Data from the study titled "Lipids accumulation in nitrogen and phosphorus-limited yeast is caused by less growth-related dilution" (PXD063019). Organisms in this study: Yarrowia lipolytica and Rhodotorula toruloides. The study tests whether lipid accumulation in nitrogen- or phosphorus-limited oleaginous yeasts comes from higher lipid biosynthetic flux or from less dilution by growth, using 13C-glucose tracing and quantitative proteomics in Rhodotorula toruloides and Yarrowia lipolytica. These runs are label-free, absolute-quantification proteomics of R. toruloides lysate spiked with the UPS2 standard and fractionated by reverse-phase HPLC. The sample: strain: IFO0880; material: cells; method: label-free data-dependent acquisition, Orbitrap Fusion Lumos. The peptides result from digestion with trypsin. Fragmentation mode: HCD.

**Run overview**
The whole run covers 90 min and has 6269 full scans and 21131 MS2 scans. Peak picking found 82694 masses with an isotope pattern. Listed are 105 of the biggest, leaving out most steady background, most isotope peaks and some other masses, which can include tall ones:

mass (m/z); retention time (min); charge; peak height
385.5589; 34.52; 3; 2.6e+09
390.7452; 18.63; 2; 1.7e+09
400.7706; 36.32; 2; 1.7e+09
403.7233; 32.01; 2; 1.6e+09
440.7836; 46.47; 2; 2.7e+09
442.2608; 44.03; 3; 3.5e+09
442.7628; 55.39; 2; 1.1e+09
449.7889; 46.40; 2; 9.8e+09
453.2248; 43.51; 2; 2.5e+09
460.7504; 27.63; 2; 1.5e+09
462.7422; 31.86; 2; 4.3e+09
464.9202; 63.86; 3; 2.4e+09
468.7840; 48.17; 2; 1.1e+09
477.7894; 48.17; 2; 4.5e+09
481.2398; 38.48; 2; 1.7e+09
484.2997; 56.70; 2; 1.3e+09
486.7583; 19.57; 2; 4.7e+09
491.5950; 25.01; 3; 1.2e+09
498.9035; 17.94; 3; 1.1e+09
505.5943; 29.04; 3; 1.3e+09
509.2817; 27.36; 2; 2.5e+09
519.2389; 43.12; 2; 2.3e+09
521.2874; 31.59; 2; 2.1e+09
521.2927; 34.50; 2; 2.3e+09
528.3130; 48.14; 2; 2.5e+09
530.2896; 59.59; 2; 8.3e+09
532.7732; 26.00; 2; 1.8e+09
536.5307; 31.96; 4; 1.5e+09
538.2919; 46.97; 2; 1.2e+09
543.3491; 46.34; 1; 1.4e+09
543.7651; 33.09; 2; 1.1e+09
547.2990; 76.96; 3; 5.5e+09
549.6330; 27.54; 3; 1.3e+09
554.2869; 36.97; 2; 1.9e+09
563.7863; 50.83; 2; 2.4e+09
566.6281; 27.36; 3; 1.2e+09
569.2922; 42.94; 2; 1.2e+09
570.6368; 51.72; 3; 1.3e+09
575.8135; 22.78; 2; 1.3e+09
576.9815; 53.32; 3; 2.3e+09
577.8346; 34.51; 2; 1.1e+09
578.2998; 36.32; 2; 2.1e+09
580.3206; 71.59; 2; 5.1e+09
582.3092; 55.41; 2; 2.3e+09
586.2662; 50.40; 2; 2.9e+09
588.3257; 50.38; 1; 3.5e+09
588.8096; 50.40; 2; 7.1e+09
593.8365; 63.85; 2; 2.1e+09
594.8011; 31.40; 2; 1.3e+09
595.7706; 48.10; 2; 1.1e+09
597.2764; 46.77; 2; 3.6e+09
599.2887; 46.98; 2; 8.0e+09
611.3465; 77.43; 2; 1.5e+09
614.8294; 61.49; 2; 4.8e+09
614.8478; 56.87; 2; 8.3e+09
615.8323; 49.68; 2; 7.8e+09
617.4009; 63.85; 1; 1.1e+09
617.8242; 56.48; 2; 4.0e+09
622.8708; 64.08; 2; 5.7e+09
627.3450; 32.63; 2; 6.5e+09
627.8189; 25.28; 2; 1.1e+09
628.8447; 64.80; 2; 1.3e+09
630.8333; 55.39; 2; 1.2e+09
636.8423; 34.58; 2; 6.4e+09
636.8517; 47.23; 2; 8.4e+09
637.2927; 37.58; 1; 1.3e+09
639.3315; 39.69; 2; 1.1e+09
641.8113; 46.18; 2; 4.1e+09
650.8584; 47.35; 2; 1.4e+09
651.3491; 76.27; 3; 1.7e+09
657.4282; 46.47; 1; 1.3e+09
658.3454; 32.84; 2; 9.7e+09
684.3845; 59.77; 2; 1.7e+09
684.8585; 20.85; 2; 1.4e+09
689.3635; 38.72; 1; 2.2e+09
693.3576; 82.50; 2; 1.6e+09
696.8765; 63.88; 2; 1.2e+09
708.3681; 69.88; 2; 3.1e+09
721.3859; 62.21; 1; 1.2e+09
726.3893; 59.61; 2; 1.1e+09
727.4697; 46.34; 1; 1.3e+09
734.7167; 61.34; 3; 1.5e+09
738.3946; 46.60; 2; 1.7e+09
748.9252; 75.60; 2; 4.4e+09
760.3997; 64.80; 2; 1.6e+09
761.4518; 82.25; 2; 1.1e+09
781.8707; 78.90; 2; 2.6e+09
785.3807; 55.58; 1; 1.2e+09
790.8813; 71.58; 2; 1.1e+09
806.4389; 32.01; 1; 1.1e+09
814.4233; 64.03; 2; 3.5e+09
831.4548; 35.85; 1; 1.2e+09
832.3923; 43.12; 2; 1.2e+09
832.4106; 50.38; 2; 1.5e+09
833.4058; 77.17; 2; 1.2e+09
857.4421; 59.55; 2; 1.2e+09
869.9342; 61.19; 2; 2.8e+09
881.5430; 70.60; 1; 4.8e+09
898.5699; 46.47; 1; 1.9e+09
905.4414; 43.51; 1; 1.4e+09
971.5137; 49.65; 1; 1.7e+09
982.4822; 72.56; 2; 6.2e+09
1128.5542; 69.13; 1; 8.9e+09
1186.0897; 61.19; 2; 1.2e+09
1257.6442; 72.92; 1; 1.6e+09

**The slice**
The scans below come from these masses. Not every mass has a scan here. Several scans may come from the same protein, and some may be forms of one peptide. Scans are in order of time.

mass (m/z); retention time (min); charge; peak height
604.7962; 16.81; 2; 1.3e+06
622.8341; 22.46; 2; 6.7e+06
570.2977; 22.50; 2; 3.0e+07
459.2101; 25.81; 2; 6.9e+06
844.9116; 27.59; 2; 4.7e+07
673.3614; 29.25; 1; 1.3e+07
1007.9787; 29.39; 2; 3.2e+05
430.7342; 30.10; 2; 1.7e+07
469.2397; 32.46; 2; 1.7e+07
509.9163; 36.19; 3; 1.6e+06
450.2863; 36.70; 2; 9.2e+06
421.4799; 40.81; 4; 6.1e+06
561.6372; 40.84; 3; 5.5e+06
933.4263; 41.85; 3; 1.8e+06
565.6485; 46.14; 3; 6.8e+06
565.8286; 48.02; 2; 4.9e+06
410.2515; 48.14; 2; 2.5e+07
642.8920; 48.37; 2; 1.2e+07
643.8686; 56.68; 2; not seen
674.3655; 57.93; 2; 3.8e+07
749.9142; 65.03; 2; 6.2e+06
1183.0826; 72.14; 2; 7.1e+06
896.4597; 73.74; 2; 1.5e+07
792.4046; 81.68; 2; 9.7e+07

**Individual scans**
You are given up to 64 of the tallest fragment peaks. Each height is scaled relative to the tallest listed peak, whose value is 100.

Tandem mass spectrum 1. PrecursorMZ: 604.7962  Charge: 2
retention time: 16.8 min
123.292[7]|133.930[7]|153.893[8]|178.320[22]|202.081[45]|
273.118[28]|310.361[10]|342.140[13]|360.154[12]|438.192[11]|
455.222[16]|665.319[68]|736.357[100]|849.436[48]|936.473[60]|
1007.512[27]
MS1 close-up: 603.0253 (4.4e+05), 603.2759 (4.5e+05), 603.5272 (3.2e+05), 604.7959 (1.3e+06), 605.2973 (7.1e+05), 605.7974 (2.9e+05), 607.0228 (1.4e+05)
Proposed peptide: SNASLASNTSTR, probability 90%
Source protein: Proteophosphoglycan ppg4 (AAT19DRAFT_15035, A0A2T0A9L4)
Matched peaks: b2 (202.081), b3 (273.118), b4-H2O (342.140), b4 (360.154), b5-H2O (455.222), y6 (665.319), y7 (736.357), y8 (849.436), y9 (936.473), y10 (1007.512)

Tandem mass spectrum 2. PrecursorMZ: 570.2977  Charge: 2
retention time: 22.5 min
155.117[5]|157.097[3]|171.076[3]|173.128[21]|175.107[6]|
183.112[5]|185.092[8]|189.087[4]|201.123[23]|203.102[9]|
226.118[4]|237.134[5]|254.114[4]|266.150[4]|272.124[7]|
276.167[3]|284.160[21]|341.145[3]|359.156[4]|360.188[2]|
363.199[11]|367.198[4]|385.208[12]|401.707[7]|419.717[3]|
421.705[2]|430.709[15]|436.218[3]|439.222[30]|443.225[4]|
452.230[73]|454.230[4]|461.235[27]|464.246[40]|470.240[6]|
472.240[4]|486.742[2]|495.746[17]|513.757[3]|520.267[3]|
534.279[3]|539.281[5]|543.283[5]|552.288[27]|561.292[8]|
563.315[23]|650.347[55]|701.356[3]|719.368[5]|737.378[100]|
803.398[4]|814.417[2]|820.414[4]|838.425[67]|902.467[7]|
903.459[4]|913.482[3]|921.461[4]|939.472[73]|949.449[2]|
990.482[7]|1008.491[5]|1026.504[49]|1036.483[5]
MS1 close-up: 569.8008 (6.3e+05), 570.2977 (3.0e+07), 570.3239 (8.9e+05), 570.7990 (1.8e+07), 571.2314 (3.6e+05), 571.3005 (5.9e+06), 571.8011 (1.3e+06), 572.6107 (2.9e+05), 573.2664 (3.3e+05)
Proposed peptide: LSTTSSVTSTR, probability 99%
Source protein: SAC domain-containing protein (FGENESH: predicted gene_9.310, A0A0K3CJI7)
Matched peaks: internal ST-H2O (171.076), a2 (173.128), internal TT-CO (175.107), b2-H2O (183.112), internal TT-H2O (185.092), internal ST (189.087), b2 (201.123), internal TT (203.102), y2 (276.167), b3-H2O (284.160), y7-H2O(2+) (360.188), y3 (363.199), b4-H2O (385.208), y8(2+) (419.717), y9-H2O(2+) (461.235), y4 (464.246), y9(2+) (470.240), b5-H2O (472.240), y10(2+) (513.757), precursor-H2O(2+) (561.292), y5 (563.315), y6 (650.347), y7-H2O (719.368), y7 (737.378), y8-H2O (820.414), y8 (838.425), y9-H2O (921.461), y9 (939.472), y10-H2O (1008.491), y10 (1026.504)

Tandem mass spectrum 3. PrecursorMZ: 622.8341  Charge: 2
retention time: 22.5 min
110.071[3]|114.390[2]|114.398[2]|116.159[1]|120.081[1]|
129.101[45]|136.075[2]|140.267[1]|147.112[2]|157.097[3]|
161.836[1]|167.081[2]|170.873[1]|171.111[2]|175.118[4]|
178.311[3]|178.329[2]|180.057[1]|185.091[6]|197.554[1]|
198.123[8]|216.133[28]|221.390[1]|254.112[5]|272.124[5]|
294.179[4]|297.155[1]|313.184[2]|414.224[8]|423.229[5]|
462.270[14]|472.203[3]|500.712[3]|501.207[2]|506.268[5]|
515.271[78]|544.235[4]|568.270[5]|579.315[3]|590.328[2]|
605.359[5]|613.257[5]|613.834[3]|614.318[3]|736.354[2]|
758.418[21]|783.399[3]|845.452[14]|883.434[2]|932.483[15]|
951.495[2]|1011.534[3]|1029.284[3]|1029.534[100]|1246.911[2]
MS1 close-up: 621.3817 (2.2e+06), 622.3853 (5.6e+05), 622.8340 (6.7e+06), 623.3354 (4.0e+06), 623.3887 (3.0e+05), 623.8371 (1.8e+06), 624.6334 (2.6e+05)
Proposed peptide: SKPSSPAQPAFK, probability 99%
Source protein: Helicase C-terminal domain-containing protein (AAT19DRAFT_11718, A0A2S9ZWD9)
Matched peaks: immonium F (120.081), y1-H2O (129.101), y1 (147.112), internal PS-CO (157.097), internal PS-H2O (167.081), internal PS (185.091), b2-H2O (198.123), b2 (216.133), internal PSS-H2O (254.112), internal PSS (272.124), y2 (294.179), internal PAQ (297.155), b3 (313.184), y8-H2O(2+) (414.224), y8(2+) (423.229), y4 (462.270), y10-H2O(2+) (506.268), y10(2+) (515.271), internal PSSPAQ (568.270), y11(2+) (579.315), y5 (590.328), precursor-H2O(2+) (613.834), precursor-NH3(2+) (614.318), y7 (758.418), b8 (783.399), y8 (845.452), y9 (932.483), b10 (951.495), y10-H2O (1011.534), y10 (1029.534)

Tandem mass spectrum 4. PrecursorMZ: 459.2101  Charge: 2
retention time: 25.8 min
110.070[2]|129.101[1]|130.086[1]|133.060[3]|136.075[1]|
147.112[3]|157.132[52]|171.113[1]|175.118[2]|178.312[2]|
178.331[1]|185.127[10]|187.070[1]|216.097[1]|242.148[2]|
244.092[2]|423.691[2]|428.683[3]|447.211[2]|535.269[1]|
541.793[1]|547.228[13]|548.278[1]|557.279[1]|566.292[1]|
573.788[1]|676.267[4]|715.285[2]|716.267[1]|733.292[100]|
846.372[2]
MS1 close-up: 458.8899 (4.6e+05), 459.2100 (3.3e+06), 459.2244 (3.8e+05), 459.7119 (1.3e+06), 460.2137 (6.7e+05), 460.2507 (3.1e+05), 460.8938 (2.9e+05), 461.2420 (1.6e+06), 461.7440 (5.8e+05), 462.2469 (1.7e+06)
Proposed peptide: AIGESC[Nethylmaleimide]GR, probability 99%
Source protein: DNA ligase (FGENESH: predicted gene_15.148, A0A0K3CUP6)
Matched peaks: a2 (157.132), internal IG (171.113), y1 (175.118), b2 (185.127), internal GE (187.070), b3 (242.148), y7(2+) (423.691), y4 (547.228), y5 (676.267), y6-H2O (715.285), y6-NH3 (716.267), y6 (733.292), y7 (846.372)

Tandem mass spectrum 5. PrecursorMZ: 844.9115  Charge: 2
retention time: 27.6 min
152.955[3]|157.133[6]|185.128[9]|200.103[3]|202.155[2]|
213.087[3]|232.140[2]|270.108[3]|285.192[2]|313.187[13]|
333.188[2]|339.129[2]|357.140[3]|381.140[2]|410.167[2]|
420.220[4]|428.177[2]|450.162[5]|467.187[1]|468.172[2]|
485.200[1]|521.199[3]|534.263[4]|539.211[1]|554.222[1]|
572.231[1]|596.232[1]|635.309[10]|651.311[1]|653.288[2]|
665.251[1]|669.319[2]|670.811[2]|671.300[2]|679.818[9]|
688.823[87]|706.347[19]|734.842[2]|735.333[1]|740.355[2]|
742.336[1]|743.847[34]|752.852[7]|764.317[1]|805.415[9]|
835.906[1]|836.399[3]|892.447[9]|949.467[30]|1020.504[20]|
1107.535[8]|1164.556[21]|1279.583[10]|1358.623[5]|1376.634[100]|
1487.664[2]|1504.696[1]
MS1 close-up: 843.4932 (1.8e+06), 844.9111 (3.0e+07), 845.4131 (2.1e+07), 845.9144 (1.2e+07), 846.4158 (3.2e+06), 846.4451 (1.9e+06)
Proposed peptide: LAQPDGSAGSVATNSTGR, probability 99%
Source protein: SAC domain-containing protein (FGENESH: predicted gene_9.310, A0A0K3CJI7)
Matched peaks: a2 (157.133), b2 (185.128), internal AQ (200.103), internal PD (213.087), y2 (232.140), internal PDG (270.108), a3 (285.192), b3 (313.187), y3 (333.188), internal PDGS (357.140), y4 (420.220), internal PDGSA (428.177), internal PDGSAG (485.200), y5 (534.263), y6 (635.309), b7-H2O (651.311), b7 (669.319), y15-H2O(2+) (679.818), y15(2+) (688.823), y7 (706.347), b8 (740.355), y16-H2O(2+) (743.847), y16(2+) (752.852), y8 (805.415), precursor-H2O(2+) (835.906), precursor-NH3(2+) (836.399), y9 (892.447), y10 (949.467), y11 (1020.504), y12 (1107.535), y13 (1164.556), y14 (1279.583), y15-H2O (1358.623), y15 (1376.634), y16-NH3 (1487.664), y16 (1504.696)

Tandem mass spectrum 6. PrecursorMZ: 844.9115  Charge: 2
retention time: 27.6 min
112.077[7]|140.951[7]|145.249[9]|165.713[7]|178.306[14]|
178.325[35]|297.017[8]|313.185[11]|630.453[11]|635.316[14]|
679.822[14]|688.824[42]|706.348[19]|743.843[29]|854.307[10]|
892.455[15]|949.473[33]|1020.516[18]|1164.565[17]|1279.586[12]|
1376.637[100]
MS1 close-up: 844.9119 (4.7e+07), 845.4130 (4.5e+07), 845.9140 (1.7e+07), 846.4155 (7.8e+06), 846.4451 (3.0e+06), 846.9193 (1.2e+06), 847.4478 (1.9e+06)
Same precursor as scan 5 and at about the same time. The peaks in common include that scan's y7, y9, y10, y11, y13, y14, y15 and y15(2+).
Proposed peptide: LAQPDGSAGSVATNSTGR, probability 90%
Source protein: SAC domain-containing protein (FGENESH: predicted gene_9.310, A0A0K3CJI7)
Matched peaks: b3 (313.185), y6 (635.316), y15-H2O(2+) (679.822), y15(2+) (688.824), y7 (706.348), y16-H2O(2+) (743.843), y9 (892.455), y10 (949.473), y11 (1020.516), y13 (1164.565), y14 (1279.586), y15 (1376.637)

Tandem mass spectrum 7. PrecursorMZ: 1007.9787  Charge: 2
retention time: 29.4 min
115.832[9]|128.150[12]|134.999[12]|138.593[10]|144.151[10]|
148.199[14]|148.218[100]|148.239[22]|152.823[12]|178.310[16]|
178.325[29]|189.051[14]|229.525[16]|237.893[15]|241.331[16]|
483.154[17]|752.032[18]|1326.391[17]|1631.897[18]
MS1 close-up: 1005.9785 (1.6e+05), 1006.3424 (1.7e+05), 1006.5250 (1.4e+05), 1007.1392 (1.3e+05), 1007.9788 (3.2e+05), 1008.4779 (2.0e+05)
Proposed peptide: no confident match

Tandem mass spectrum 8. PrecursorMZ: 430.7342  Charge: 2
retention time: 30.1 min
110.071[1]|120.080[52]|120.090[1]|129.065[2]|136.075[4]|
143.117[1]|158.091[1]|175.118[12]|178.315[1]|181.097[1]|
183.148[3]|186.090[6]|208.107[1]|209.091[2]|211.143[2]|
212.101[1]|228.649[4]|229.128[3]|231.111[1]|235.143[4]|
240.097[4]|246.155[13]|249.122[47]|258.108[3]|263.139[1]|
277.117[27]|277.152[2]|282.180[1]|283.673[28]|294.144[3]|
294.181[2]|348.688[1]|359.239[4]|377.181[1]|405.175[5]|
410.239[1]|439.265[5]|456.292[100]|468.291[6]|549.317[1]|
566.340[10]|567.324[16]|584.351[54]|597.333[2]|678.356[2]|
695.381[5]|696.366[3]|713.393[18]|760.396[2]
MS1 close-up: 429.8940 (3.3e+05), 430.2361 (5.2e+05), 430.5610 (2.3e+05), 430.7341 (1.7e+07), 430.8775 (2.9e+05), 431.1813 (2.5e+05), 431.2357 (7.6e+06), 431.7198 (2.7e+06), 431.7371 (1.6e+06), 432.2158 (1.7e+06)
Proposed peptide: FEQPIAR, probability 99%
Source protein: Helicase C-terminal domain-containing protein (AAT19DRAFT_11718, A0A2S9ZWD9)
Matched peaks: immonium F (120.080), y1-NH3 (158.091), y1 (175.118), internal PI-CO (183.148), internal PI (211.143), y4(2+) (228.649), y2-NH3 (229.128), internal EQ-H2O (240.097), y2 (246.155), a2 (249.122), internal EQ (258.108), b2 (277.117), internal PIA (282.180), y6-NH3(2+) (348.688), y3 (359.239), a3 (377.181), b3 (405.175), internal QPIA (410.239), y4-NH3 (439.265), y4 (456.292), y5-NH3 (567.324), y5 (584.351), y6-H2O (695.381), y6-NH3 (696.366), y6 (713.393)

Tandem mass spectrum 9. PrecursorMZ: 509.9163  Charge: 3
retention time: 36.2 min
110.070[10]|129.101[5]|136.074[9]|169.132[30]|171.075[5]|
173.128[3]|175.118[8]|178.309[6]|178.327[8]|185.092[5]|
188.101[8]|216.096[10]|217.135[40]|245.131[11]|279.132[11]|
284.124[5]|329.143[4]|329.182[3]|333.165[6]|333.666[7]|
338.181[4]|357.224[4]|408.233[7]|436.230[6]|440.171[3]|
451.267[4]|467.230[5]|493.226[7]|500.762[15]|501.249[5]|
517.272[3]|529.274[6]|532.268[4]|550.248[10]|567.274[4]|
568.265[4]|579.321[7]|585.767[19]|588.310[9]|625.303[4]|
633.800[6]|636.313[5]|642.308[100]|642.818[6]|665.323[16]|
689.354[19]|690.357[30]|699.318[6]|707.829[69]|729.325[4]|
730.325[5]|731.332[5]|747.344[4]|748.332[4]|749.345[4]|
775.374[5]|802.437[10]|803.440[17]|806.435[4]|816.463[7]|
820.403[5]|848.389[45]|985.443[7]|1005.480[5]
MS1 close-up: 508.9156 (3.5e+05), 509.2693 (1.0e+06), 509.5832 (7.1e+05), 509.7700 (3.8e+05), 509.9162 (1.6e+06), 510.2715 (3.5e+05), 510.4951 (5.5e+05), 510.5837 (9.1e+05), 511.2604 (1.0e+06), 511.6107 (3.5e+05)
Proposed peptide: IMLANHPDRGGSPY, probability 99%
Source protein: Mitochondrial import inner membrane translocase subunit TIM14 (RHTO0S_03e01684g, A0A061ALJ9)
Matched peaks: immonium H (110.070), immonium Y (136.074), internal SP (185.092), a2 (217.135), b2 (245.131), y2 (279.132), internal LANH (436.230), y9(2+) (493.226), y10(2+) (550.248), y11(2+) (585.767), b12(2+) (625.303), y12-NH3(2+) (633.800), y6 (636.313), y12(2+) (642.308), b13-NH3(2+) (665.323), y13-NH3(2+) (699.318), y13(2+) (707.829), y8 (848.389), y9 (985.443)

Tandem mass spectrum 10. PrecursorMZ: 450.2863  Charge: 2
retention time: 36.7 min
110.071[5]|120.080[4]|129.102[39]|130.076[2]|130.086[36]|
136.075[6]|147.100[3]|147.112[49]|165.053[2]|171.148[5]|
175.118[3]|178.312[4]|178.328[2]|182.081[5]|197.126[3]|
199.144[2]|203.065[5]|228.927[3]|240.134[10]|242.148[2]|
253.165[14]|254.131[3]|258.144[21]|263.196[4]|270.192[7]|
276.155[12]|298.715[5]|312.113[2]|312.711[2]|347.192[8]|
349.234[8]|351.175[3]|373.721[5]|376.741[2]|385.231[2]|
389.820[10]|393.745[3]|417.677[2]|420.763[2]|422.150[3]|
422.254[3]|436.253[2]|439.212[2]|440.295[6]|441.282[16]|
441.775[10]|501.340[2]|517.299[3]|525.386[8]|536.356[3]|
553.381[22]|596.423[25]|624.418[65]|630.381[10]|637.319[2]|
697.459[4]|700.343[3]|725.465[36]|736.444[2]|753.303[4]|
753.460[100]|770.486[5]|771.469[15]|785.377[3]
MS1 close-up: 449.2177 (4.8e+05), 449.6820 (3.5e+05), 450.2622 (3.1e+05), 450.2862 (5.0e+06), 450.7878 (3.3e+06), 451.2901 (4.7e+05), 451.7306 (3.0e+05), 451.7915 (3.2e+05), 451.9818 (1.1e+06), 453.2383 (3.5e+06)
Proposed peptide: LRIGLAEK, probability 99%
Source protein: DNA ligase (FGENESH: predicted gene_15.148, A0A0K3CUP6)
Matched peaks: y1-H2O (129.102), y1-NH3 (130.086), y1 (147.112), internal GLA (242.148), b2-NH3 (253.165), y2-H2O (258.144), b2 (270.192), y2 (276.155), b6(2+) (312.711), y3 (347.192), y7-NH3(2+) (385.231), y7(2+) (393.745), b4 (440.295), precursor-H2O(2+) (441.282), precursor-NH3(2+) (441.775), y5 (517.299), a5 (525.386), b5-NH3 (536.356), b5 (553.381), a6 (596.423), b6 (624.418), y6 (630.381), a7 (725.465), b7 (753.460)

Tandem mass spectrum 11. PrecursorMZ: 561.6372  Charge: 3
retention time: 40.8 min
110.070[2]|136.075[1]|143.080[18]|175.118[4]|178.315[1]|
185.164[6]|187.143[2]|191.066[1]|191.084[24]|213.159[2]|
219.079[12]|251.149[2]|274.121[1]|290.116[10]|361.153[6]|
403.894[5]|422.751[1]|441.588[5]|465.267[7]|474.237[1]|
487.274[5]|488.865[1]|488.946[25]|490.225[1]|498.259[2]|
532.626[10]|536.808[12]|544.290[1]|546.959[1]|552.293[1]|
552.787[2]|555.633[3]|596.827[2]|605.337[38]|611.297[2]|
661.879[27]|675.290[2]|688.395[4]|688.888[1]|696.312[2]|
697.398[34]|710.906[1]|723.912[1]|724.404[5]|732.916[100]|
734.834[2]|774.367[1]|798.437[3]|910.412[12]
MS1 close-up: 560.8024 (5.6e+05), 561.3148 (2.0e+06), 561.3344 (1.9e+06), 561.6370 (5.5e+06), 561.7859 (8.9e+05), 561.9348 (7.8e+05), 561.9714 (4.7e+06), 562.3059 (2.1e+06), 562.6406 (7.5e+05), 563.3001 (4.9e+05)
Proposed peptide: SMAALHVERPTTLTR, probability 99%
Source protein: cysteine--tRNA ligase (FGENESH: predicted gene_11.147, A0A0K3CMW0)
Matched peaks: immonium H (110.070), internal AA (143.080), y1 (175.118), a2 (191.084), b2 (219.079), internal LH (251.149), internal MAA (274.121), b3 (290.116), b4 (361.153), y7(2+) (422.751), y12(3+) (465.267), b5 (474.237), y8(2+) (487.274), y13(3+) (488.946), b9(2+) (498.259), y14(3+) (532.626), y9(2+) (536.808), precursor-H2O(3+) (555.633), y10-NH3(2+) (596.827), y10(2+) (605.337), b6 (611.297), y11(2+) (661.879), y6 (688.395), y12-NH3(2+) (688.888), y12(2+) (697.398), y13-H2O(2+) (723.912), y13-NH3(2+) (724.404), y13(2+) (732.916), y14(2+) (798.437)

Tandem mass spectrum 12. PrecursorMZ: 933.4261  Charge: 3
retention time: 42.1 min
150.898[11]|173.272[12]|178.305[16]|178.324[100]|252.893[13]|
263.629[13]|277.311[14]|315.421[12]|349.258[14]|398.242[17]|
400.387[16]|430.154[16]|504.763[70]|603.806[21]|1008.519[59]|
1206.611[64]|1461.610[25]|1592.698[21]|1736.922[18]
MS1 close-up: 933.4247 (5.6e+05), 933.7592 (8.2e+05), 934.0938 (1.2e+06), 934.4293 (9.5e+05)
Proposed peptide: VRFNEAEDDQEQMPTPPNSQSPPGK, probability 60%
Source protein: Proteophosphoglycan ppg4 (AAT19DRAFT_15035, A0A2T0A9L4), if the peptide is right
Matched peaks: y4 (398.242), y10(2+) (504.763), y12(2+) (603.806), y10 (1008.519), y12 (1206.611), b12 (1461.610)

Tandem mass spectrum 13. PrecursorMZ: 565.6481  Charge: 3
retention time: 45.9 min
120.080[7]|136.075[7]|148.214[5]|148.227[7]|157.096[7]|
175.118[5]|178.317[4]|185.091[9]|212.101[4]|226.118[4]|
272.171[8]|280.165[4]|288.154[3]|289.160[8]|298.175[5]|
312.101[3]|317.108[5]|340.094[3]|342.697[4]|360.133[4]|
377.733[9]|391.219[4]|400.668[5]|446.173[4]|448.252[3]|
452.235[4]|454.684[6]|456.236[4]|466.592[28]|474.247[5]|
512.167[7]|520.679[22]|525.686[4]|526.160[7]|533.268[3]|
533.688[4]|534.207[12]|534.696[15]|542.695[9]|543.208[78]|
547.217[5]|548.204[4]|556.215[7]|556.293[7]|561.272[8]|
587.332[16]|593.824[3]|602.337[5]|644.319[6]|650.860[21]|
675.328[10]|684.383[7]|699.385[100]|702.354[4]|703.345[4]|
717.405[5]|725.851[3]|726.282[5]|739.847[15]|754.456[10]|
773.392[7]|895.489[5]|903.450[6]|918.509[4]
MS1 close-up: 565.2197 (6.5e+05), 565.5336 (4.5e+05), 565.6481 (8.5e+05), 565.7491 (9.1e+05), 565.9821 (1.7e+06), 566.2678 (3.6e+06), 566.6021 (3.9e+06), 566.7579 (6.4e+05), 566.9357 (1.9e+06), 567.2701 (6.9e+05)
Proposed peptide: SPIPPGPSHAPQVLAAR, probability 85%
Source protein: Proteophosphoglycan ppg4 (AAT19DRAFT_15035, A0A2T0A9L4)
Matched peaks: a2 (157.096), y1 (175.118), b2 (185.091), b3-H2O (280.165), b3 (298.175), y7(2+) (377.733), y14(3+) (466.592), y12-NH3(2+) (593.824), y12(2+) (602.337), y13(2+) (650.860), y14(2+) (699.385), y7 (754.456)

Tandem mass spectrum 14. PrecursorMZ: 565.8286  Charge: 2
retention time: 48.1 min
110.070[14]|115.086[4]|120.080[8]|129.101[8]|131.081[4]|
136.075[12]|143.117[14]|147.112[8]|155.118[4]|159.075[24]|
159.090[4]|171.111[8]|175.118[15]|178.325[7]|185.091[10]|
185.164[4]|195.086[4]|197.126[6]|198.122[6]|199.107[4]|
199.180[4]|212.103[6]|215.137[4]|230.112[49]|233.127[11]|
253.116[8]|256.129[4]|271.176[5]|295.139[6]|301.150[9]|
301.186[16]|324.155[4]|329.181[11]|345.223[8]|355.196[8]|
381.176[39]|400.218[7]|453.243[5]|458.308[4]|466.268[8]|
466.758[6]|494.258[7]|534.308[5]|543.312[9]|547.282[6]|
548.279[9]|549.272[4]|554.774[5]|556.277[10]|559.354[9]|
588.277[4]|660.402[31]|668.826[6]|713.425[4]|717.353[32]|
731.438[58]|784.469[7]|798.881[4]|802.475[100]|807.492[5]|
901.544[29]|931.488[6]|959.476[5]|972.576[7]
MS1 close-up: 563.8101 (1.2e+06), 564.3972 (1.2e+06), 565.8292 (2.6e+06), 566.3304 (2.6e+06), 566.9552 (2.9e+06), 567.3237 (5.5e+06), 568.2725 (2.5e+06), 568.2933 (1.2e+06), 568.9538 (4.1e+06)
Proposed peptide: TGAVAATTLGLR, probability 99%
Source protein: Mitochondrial import inner membrane translocase subunit TIM14 (RHTO0S_03e01684g, A0A061ALJ9)
Matched peaks: a2 (131.081), internal AV-CO (143.117), b2 (159.075), internal AV (171.111), y1 (175.118), internal TL-H2O (197.126), b3-H2O (212.103), internal TL (215.137), b3 (230.112), y2-NH3 (271.176), a4 (301.186), b4 (329.181), y3 (345.223), b5 (400.218), b6-H2O (453.243), y4 (458.308), y5 (559.354), y6 (660.402), y7-H2O (713.425), y7 (731.438), y8-H2O (784.469), y8 (802.475), y9 (901.544), y10 (972.576)

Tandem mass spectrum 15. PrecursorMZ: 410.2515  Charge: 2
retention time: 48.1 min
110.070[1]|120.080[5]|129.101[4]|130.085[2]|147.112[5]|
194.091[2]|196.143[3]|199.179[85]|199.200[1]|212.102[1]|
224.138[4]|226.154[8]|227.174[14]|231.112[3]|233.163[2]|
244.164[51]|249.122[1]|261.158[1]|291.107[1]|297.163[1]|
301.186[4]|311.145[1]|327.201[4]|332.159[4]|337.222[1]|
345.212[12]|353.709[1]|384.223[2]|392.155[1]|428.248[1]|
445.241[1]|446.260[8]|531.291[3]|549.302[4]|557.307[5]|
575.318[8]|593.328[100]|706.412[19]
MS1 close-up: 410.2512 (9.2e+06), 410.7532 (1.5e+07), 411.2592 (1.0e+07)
Proposed peptide: LIFTTPK, probability 98%
Source protein: polynucleotide adenylyltransferase (FGENESH: predicted gene_10.208, A0A0K3CM36)
Matched peaks: immonium F (120.080), y1-H2O (129.101), y1-NH3 (130.085), y1 (147.112), a2 (199.179), y2-H2O (226.154), b2 (227.174), internal FT-H2O (231.112), internal IF-CO (233.163), y2 (244.164), internal FT (249.122), internal IF (261.158), y5(2+) (297.163), y3-H2O (327.201), y3 (345.212), y6(2+) (353.709), y4-H2O (428.248), y4 (446.260), y5-H2O (575.318), y5 (593.328), y6 (706.412)

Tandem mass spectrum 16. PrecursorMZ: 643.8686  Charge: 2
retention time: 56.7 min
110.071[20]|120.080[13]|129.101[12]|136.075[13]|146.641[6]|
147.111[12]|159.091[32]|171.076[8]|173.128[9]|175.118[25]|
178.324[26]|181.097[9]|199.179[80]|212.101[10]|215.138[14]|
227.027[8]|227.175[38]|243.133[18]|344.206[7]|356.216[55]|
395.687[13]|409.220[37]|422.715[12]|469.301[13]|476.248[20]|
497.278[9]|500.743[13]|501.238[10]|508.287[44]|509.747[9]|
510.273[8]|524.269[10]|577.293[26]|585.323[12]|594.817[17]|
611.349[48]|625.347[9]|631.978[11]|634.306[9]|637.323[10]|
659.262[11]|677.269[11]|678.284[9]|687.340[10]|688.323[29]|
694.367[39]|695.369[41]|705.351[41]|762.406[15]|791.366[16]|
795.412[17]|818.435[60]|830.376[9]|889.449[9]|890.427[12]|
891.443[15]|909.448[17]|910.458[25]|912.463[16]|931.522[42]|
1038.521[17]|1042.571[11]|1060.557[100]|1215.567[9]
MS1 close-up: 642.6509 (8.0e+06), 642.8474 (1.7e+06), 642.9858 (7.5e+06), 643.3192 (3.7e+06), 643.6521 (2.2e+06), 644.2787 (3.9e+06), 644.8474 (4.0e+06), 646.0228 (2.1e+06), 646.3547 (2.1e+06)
Proposed peptide: IIELLQTSGGGAK, probability 99%
Source protein: Proteophosphoglycan ppg4 (AAT19DRAFT_15035, A0A2T0A9L4)
Matched peaks: y1-H2O (129.101), y1 (147.111), a2 (199.179), internal IE-CO (215.138), b2 (227.175), internal IE (243.133), b3 (356.216), b4 (469.301), y6 (476.248), y7 (577.293), y8-H2O (687.340), y8-NH3 (688.323), y8 (705.351), y9 (818.435), y10 (931.522), y11 (1060.557)
Apparently also in the isolation window: ESWHHLVQNTWVYAR/3 at m/z 642.65, with y1 (175.118), y3 (409.220), y4 (508.287), y5 (694.367), y6 (795.412)

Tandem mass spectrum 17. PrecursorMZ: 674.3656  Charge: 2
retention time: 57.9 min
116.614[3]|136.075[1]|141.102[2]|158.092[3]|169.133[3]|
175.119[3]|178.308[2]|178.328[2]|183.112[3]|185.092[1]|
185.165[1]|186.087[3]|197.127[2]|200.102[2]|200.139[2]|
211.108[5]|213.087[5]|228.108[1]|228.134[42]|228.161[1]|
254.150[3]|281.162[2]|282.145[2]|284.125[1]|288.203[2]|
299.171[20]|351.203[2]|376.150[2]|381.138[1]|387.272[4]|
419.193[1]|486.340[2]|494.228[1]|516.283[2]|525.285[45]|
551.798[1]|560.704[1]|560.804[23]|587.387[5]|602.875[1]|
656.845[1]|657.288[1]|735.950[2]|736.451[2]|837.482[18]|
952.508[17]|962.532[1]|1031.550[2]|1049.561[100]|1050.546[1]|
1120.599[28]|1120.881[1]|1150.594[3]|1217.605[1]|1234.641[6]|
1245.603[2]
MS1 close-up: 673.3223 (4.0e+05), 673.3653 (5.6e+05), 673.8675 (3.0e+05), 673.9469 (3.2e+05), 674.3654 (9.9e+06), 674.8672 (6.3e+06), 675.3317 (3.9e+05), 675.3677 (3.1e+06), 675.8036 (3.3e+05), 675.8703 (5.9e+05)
Proposed peptide: INAPDYSTVVLR, probability 99%
Source protein: Coatomer subunit delta (AAT19DRAFT_10732, A0A2S9ZZL6)
Matched peaks: immonium Y (136.075), y1-NH3 (158.092), y1 (175.119), internal PD-CO (185.092), internal NA (186.087), a2 (200.139), b2-NH3 (211.108), internal PD (213.087), b2 (228.134), b3-H2O (281.162), b3-NH3 (282.145), internal APD (284.125), y2 (288.203), b3 (299.171), internal PDY (376.150), y3 (387.272), y4 (486.340), b5-NH3 (494.228), y9-H2O(2+) (516.283), y9(2+) (525.285), y10-H2O(2+) (551.798), y10(2+) (560.804), y5 (587.387), b6-NH3 (657.288), y7 (837.482), y8 (952.508), y9-H2O (1031.550), y9 (1049.561), y10 (1120.599), y11-NH3 (1217.605), y11 (1234.641)

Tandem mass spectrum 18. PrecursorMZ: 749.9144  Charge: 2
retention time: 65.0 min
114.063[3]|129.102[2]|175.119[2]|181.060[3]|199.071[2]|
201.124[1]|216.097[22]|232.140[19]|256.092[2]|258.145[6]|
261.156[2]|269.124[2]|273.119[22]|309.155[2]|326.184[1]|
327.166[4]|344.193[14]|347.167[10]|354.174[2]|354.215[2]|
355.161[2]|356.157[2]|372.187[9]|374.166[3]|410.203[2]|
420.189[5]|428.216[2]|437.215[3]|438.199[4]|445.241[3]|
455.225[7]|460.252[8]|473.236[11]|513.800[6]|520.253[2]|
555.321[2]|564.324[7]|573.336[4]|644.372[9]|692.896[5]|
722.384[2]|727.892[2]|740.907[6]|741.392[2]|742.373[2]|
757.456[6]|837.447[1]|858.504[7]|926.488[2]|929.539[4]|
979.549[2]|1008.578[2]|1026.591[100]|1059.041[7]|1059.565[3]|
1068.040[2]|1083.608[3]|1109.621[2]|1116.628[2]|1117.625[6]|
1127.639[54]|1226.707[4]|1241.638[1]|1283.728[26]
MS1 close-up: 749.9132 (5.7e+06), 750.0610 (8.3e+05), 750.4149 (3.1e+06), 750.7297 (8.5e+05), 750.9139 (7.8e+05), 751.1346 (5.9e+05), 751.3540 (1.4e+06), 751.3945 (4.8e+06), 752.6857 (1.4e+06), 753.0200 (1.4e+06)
Proposed peptide: SQGVTPATIAILN[Deamidated]GR, probability 99%
Source protein: BY PROTMAP: gi|342321307|gb|EGU13241.1| Indigoidine synthase A-like protein [Rhodotorula glutinis ATCC 204091] (FGENESH: predicted gene_9.334, A0A0K3CKA7)
Matched peaks: y1 (175.119), b2-NH3 (199.071), internal VT (201.124), b2 (216.097), y2 (232.140), b3-NH3 (256.092), internal GVT (258.145), b3 (273.119), a4 (344.193), y3 (347.167), b4-H2O (354.174), b4-NH3 (355.161), b4 (372.187), a5 (445.241), b5-H2O (455.225), y4 (460.252), b5 (473.236), y10(2+) (513.800), y11-H2O(2+) (555.321), y11(2+) (564.324), y5 (573.336), y6 (644.372), precursor-H2O(2+) (740.907), b8 (742.373), y7 (757.456), b9-H2O (837.447), y8 (858.504), b10 (926.488), y9 (929.539), y10-H2O (1008.578), y10 (1026.591), y11-H2O (1109.621), y11 (1127.639), y12 (1226.707), y13 (1283.728)

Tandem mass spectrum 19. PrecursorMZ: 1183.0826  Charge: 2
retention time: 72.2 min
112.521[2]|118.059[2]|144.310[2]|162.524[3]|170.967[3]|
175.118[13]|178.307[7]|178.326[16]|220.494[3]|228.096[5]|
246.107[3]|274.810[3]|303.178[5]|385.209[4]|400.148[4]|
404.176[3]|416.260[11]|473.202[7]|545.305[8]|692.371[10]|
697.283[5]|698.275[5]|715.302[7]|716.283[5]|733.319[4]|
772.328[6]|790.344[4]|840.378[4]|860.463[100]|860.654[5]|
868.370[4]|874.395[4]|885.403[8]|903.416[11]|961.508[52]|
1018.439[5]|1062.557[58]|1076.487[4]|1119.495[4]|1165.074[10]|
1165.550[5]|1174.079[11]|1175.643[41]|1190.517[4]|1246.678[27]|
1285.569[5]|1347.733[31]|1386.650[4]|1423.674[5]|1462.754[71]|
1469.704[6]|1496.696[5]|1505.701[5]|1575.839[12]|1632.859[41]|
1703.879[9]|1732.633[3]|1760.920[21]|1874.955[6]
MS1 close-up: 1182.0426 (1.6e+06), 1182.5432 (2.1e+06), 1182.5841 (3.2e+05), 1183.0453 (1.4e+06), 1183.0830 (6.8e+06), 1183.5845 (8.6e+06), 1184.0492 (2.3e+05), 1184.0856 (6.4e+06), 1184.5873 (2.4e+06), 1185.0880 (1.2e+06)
Proposed peptide: SSAASSNGAGIDTALTTPAFELQR, probability 99%
Source protein: Helicase C-terminal domain-containing protein (AAT19DRAFT_11718, A0A2S9ZWD9)
Matched peaks: y1 (175.118), b3-H2O (228.096), b3 (246.107), y2 (303.178), b5 (404.176), y3 (416.260), b6-H2O (473.202), y4 (545.305), y5 (692.371), b9-H2O (715.302), b9-NH3 (716.283), b9 (733.319), b10-H2O (772.328), y7 (860.463), b11-H2O (885.403), b11 (903.416), y8 (961.508), b12 (1018.439), y9 (1062.557), b13 (1119.495), precursor-H2O(2+) (1174.079), y10 (1175.643), b14 (1190.517), y11 (1246.678), y12 (1347.733), b16-H2O (1386.650), y13 (1462.754), b17 (1505.701), y14 (1575.839), y15 (1632.859), y16 (1703.879), y17 (1760.920), y18 (1874.955)

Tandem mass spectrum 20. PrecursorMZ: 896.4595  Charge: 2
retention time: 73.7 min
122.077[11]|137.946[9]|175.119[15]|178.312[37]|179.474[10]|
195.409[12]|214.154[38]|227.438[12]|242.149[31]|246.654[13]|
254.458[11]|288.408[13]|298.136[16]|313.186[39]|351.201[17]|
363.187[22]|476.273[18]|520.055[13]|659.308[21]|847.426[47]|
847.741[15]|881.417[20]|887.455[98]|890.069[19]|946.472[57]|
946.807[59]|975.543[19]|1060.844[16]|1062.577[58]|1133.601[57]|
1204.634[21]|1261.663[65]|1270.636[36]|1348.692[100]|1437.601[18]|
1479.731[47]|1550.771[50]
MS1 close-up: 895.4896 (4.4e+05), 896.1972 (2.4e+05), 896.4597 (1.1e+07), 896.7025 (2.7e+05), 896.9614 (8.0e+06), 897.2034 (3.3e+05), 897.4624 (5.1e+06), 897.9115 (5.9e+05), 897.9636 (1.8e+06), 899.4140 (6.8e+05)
Proposed peptide: QLAMSGAASSDILALTDK, probability 98%
Source protein: cysteine--tRNA ligase (FGENESH: predicted gene_11.147, A0A0K3CMW0)
Matched peaks: a2 (214.154), b2 (242.149), b3 (313.186), y3 (363.187), y4 (476.273), precursor-H2O(2+) (887.455), y9 (975.543), y11 (1133.601), y12 (1204.634), y13 (1261.663), y14 (1348.692), y15 (1479.731), y16 (1550.771)

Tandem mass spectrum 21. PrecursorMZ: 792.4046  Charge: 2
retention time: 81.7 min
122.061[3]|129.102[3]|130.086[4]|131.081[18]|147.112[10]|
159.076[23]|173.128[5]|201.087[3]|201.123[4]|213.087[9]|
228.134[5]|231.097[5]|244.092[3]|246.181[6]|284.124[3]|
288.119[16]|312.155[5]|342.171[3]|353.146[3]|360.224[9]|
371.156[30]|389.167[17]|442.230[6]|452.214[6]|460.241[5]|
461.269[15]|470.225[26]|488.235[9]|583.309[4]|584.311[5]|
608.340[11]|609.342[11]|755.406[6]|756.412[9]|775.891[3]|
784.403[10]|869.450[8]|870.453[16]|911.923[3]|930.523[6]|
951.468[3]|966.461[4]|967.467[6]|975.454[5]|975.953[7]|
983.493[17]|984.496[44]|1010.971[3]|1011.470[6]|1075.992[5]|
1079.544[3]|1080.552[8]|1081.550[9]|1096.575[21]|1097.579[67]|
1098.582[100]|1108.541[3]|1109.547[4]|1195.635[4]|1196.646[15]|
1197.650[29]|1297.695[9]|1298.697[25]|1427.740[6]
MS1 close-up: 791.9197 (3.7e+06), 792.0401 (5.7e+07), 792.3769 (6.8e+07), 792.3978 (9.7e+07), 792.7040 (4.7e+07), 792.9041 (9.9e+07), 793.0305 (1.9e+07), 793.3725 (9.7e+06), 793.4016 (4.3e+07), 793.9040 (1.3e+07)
Proposed peptide: SAETVLNNFFTNVK, probability 99%
Source protein: cysteine--tRNA ligase (FGENESH: predicted gene_11.147, A0A0K3CMW0)
Matched peaks: y1-H2O (129.102), y1-NH3 (130.086), a2 (131.081), y1 (147.112), b2 (159.076), y2 (246.181), b3 (288.119), y3 (360.224), b4-H2O (371.156), b4 (389.167), a5 (460.241), y4 (461.269), b5-H2O (470.225), b5 (488.235), b6-H2O (583.309), y5 (608.340), y6 (755.406), y7 (869.450), y8-NH3 (966.461), y8 (983.493), y9-NH3 (1079.544), y9 (1096.575), y10 (1195.635)

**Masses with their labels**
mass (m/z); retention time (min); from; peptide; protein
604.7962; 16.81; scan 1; SNASLASNTSTR; Proteophosphoglycan ppg4 (A0A2T0A9L4)
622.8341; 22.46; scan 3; SKPSSPAQPAFK; Helicase C-terminal domain-containing protein (A0A2S9ZWD9)
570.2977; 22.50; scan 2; LSTTSSVTSTR; SAC domain-containing protein (A0A0K3CJI7)
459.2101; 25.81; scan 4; AIGESC[Nethylmaleimide]GR; DNA ligase (A0A0K3CUP6)
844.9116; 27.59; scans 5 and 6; LAQPDGSAGSVATNSTGR; SAC domain-containing protein (A0A0K3CJI7)
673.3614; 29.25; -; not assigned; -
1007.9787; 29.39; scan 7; not assigned; -
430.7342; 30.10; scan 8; FEQPIAR; Helicase C-terminal domain-containing protein (A0A2S9ZWD9)
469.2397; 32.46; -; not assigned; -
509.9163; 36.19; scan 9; IMLANHPDRGGSPY; Mitochondrial import inner membrane translocase subunit TIM14 (A0A061ALJ9)
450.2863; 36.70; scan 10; LRIGLAEK; DNA ligase (A0A0K3CUP6)
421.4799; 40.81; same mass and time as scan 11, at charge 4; SMAALHVERPTTLTR; cysteine--tRNA ligase (A0A0K3CMW0)
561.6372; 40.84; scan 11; SMAALHVERPTTLTR; cysteine--tRNA ligase (A0A0K3CMW0)
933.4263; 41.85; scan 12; VRFNEAEDDQEQMPTPPNSQSPPGK (uncertain); Proteophosphoglycan ppg4 (A0A2T0A9L4), if the peptide is right
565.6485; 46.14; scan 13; SPIPPGPSHAPQVLAAR; Proteophosphoglycan ppg4 (A0A2T0A9L4)
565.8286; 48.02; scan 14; TGAVAATTLGLR; Mitochondrial import inner membrane translocase subunit TIM14 (A0A061ALJ9)
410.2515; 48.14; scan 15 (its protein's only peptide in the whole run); LIFTTPK; polynucleotide adenylyltransferase (A0A0K3CM36) (rests on one peptide)
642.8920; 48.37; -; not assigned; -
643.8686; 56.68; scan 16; IIELLQTSGGGAK; Proteophosphoglycan ppg4 (A0A2T0A9L4)
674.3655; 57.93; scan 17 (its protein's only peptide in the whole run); INAPDYSTVVLR; Coatomer subunit delta (A0A2S9ZZL6) (rests on one peptide)
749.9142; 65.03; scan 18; SQGVTPATIAILN[Deamidated]GR; BY PROTMAP: gi|342321307|gb|EGU13241.1| Indigoidine synthase A-like protein [Rhodotorula glutinis ATCC 204091] (A0A0K3CKA7)
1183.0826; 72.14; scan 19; SSAASSNGAGIDTALTTPAFELQR; Helicase C-terminal domain-containing protein (A0A2S9ZWD9)
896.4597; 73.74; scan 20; QLAMSGAASSDILALTDK; cysteine--tRNA ligase (A0A0K3CMW0)
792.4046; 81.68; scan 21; SAETVLNNFFTNVK; cysteine--tRNA ligase (A0A0K3CMW0)

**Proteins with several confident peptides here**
- Scans 1, 13 and 16: 3 peptides of Proteophosphoglycan ppg4 (AAT19DRAFT_15035, A0A2T0A9L4). These scans cover residues 170-186, 968-979 and 1530-1542 of its 1604 residues. Scan 12 may belong here too.
- Scans 2, 5 and 6: 2 peptides of SAC domain-containing protein (FGENESH: predicted gene_9.310, A0A0K3CJI7). These scans cover residues 1168-1185 and 1259-1269 of its 1682 residues.
- Scans 3, 8 and 19: 3 peptides of Helicase C-terminal domain-containing protein (AAT19DRAFT_11718, A0A2S9ZWD9). These scans cover residues 720-726, 2204-2215 and 2373-2396 of its 2424 residues.
- Scans 4 and 10: 2 peptides of DNA ligase (FGENESH: predicted gene_15.148, A0A0K3CUP6). These scans cover residues 316-323 and 409-416 of its 872 residues.
- Scans 9 and 14: 2 peptides of Mitochondrial import inner membrane translocase subunit TIM14 (RHTO0S_03e01684g, A0A061ALJ9). These scans cover residues 8-19 and 87-100 of its 118 residues.
- Scans 11, 20 and 21: 3 peptides of cysteine--tRNA ligase (FGENESH: predicted gene_11.147, A0A0K3CMW0). These scans cover residues 242-256, 475-488 and 631-648 of its 779 residues.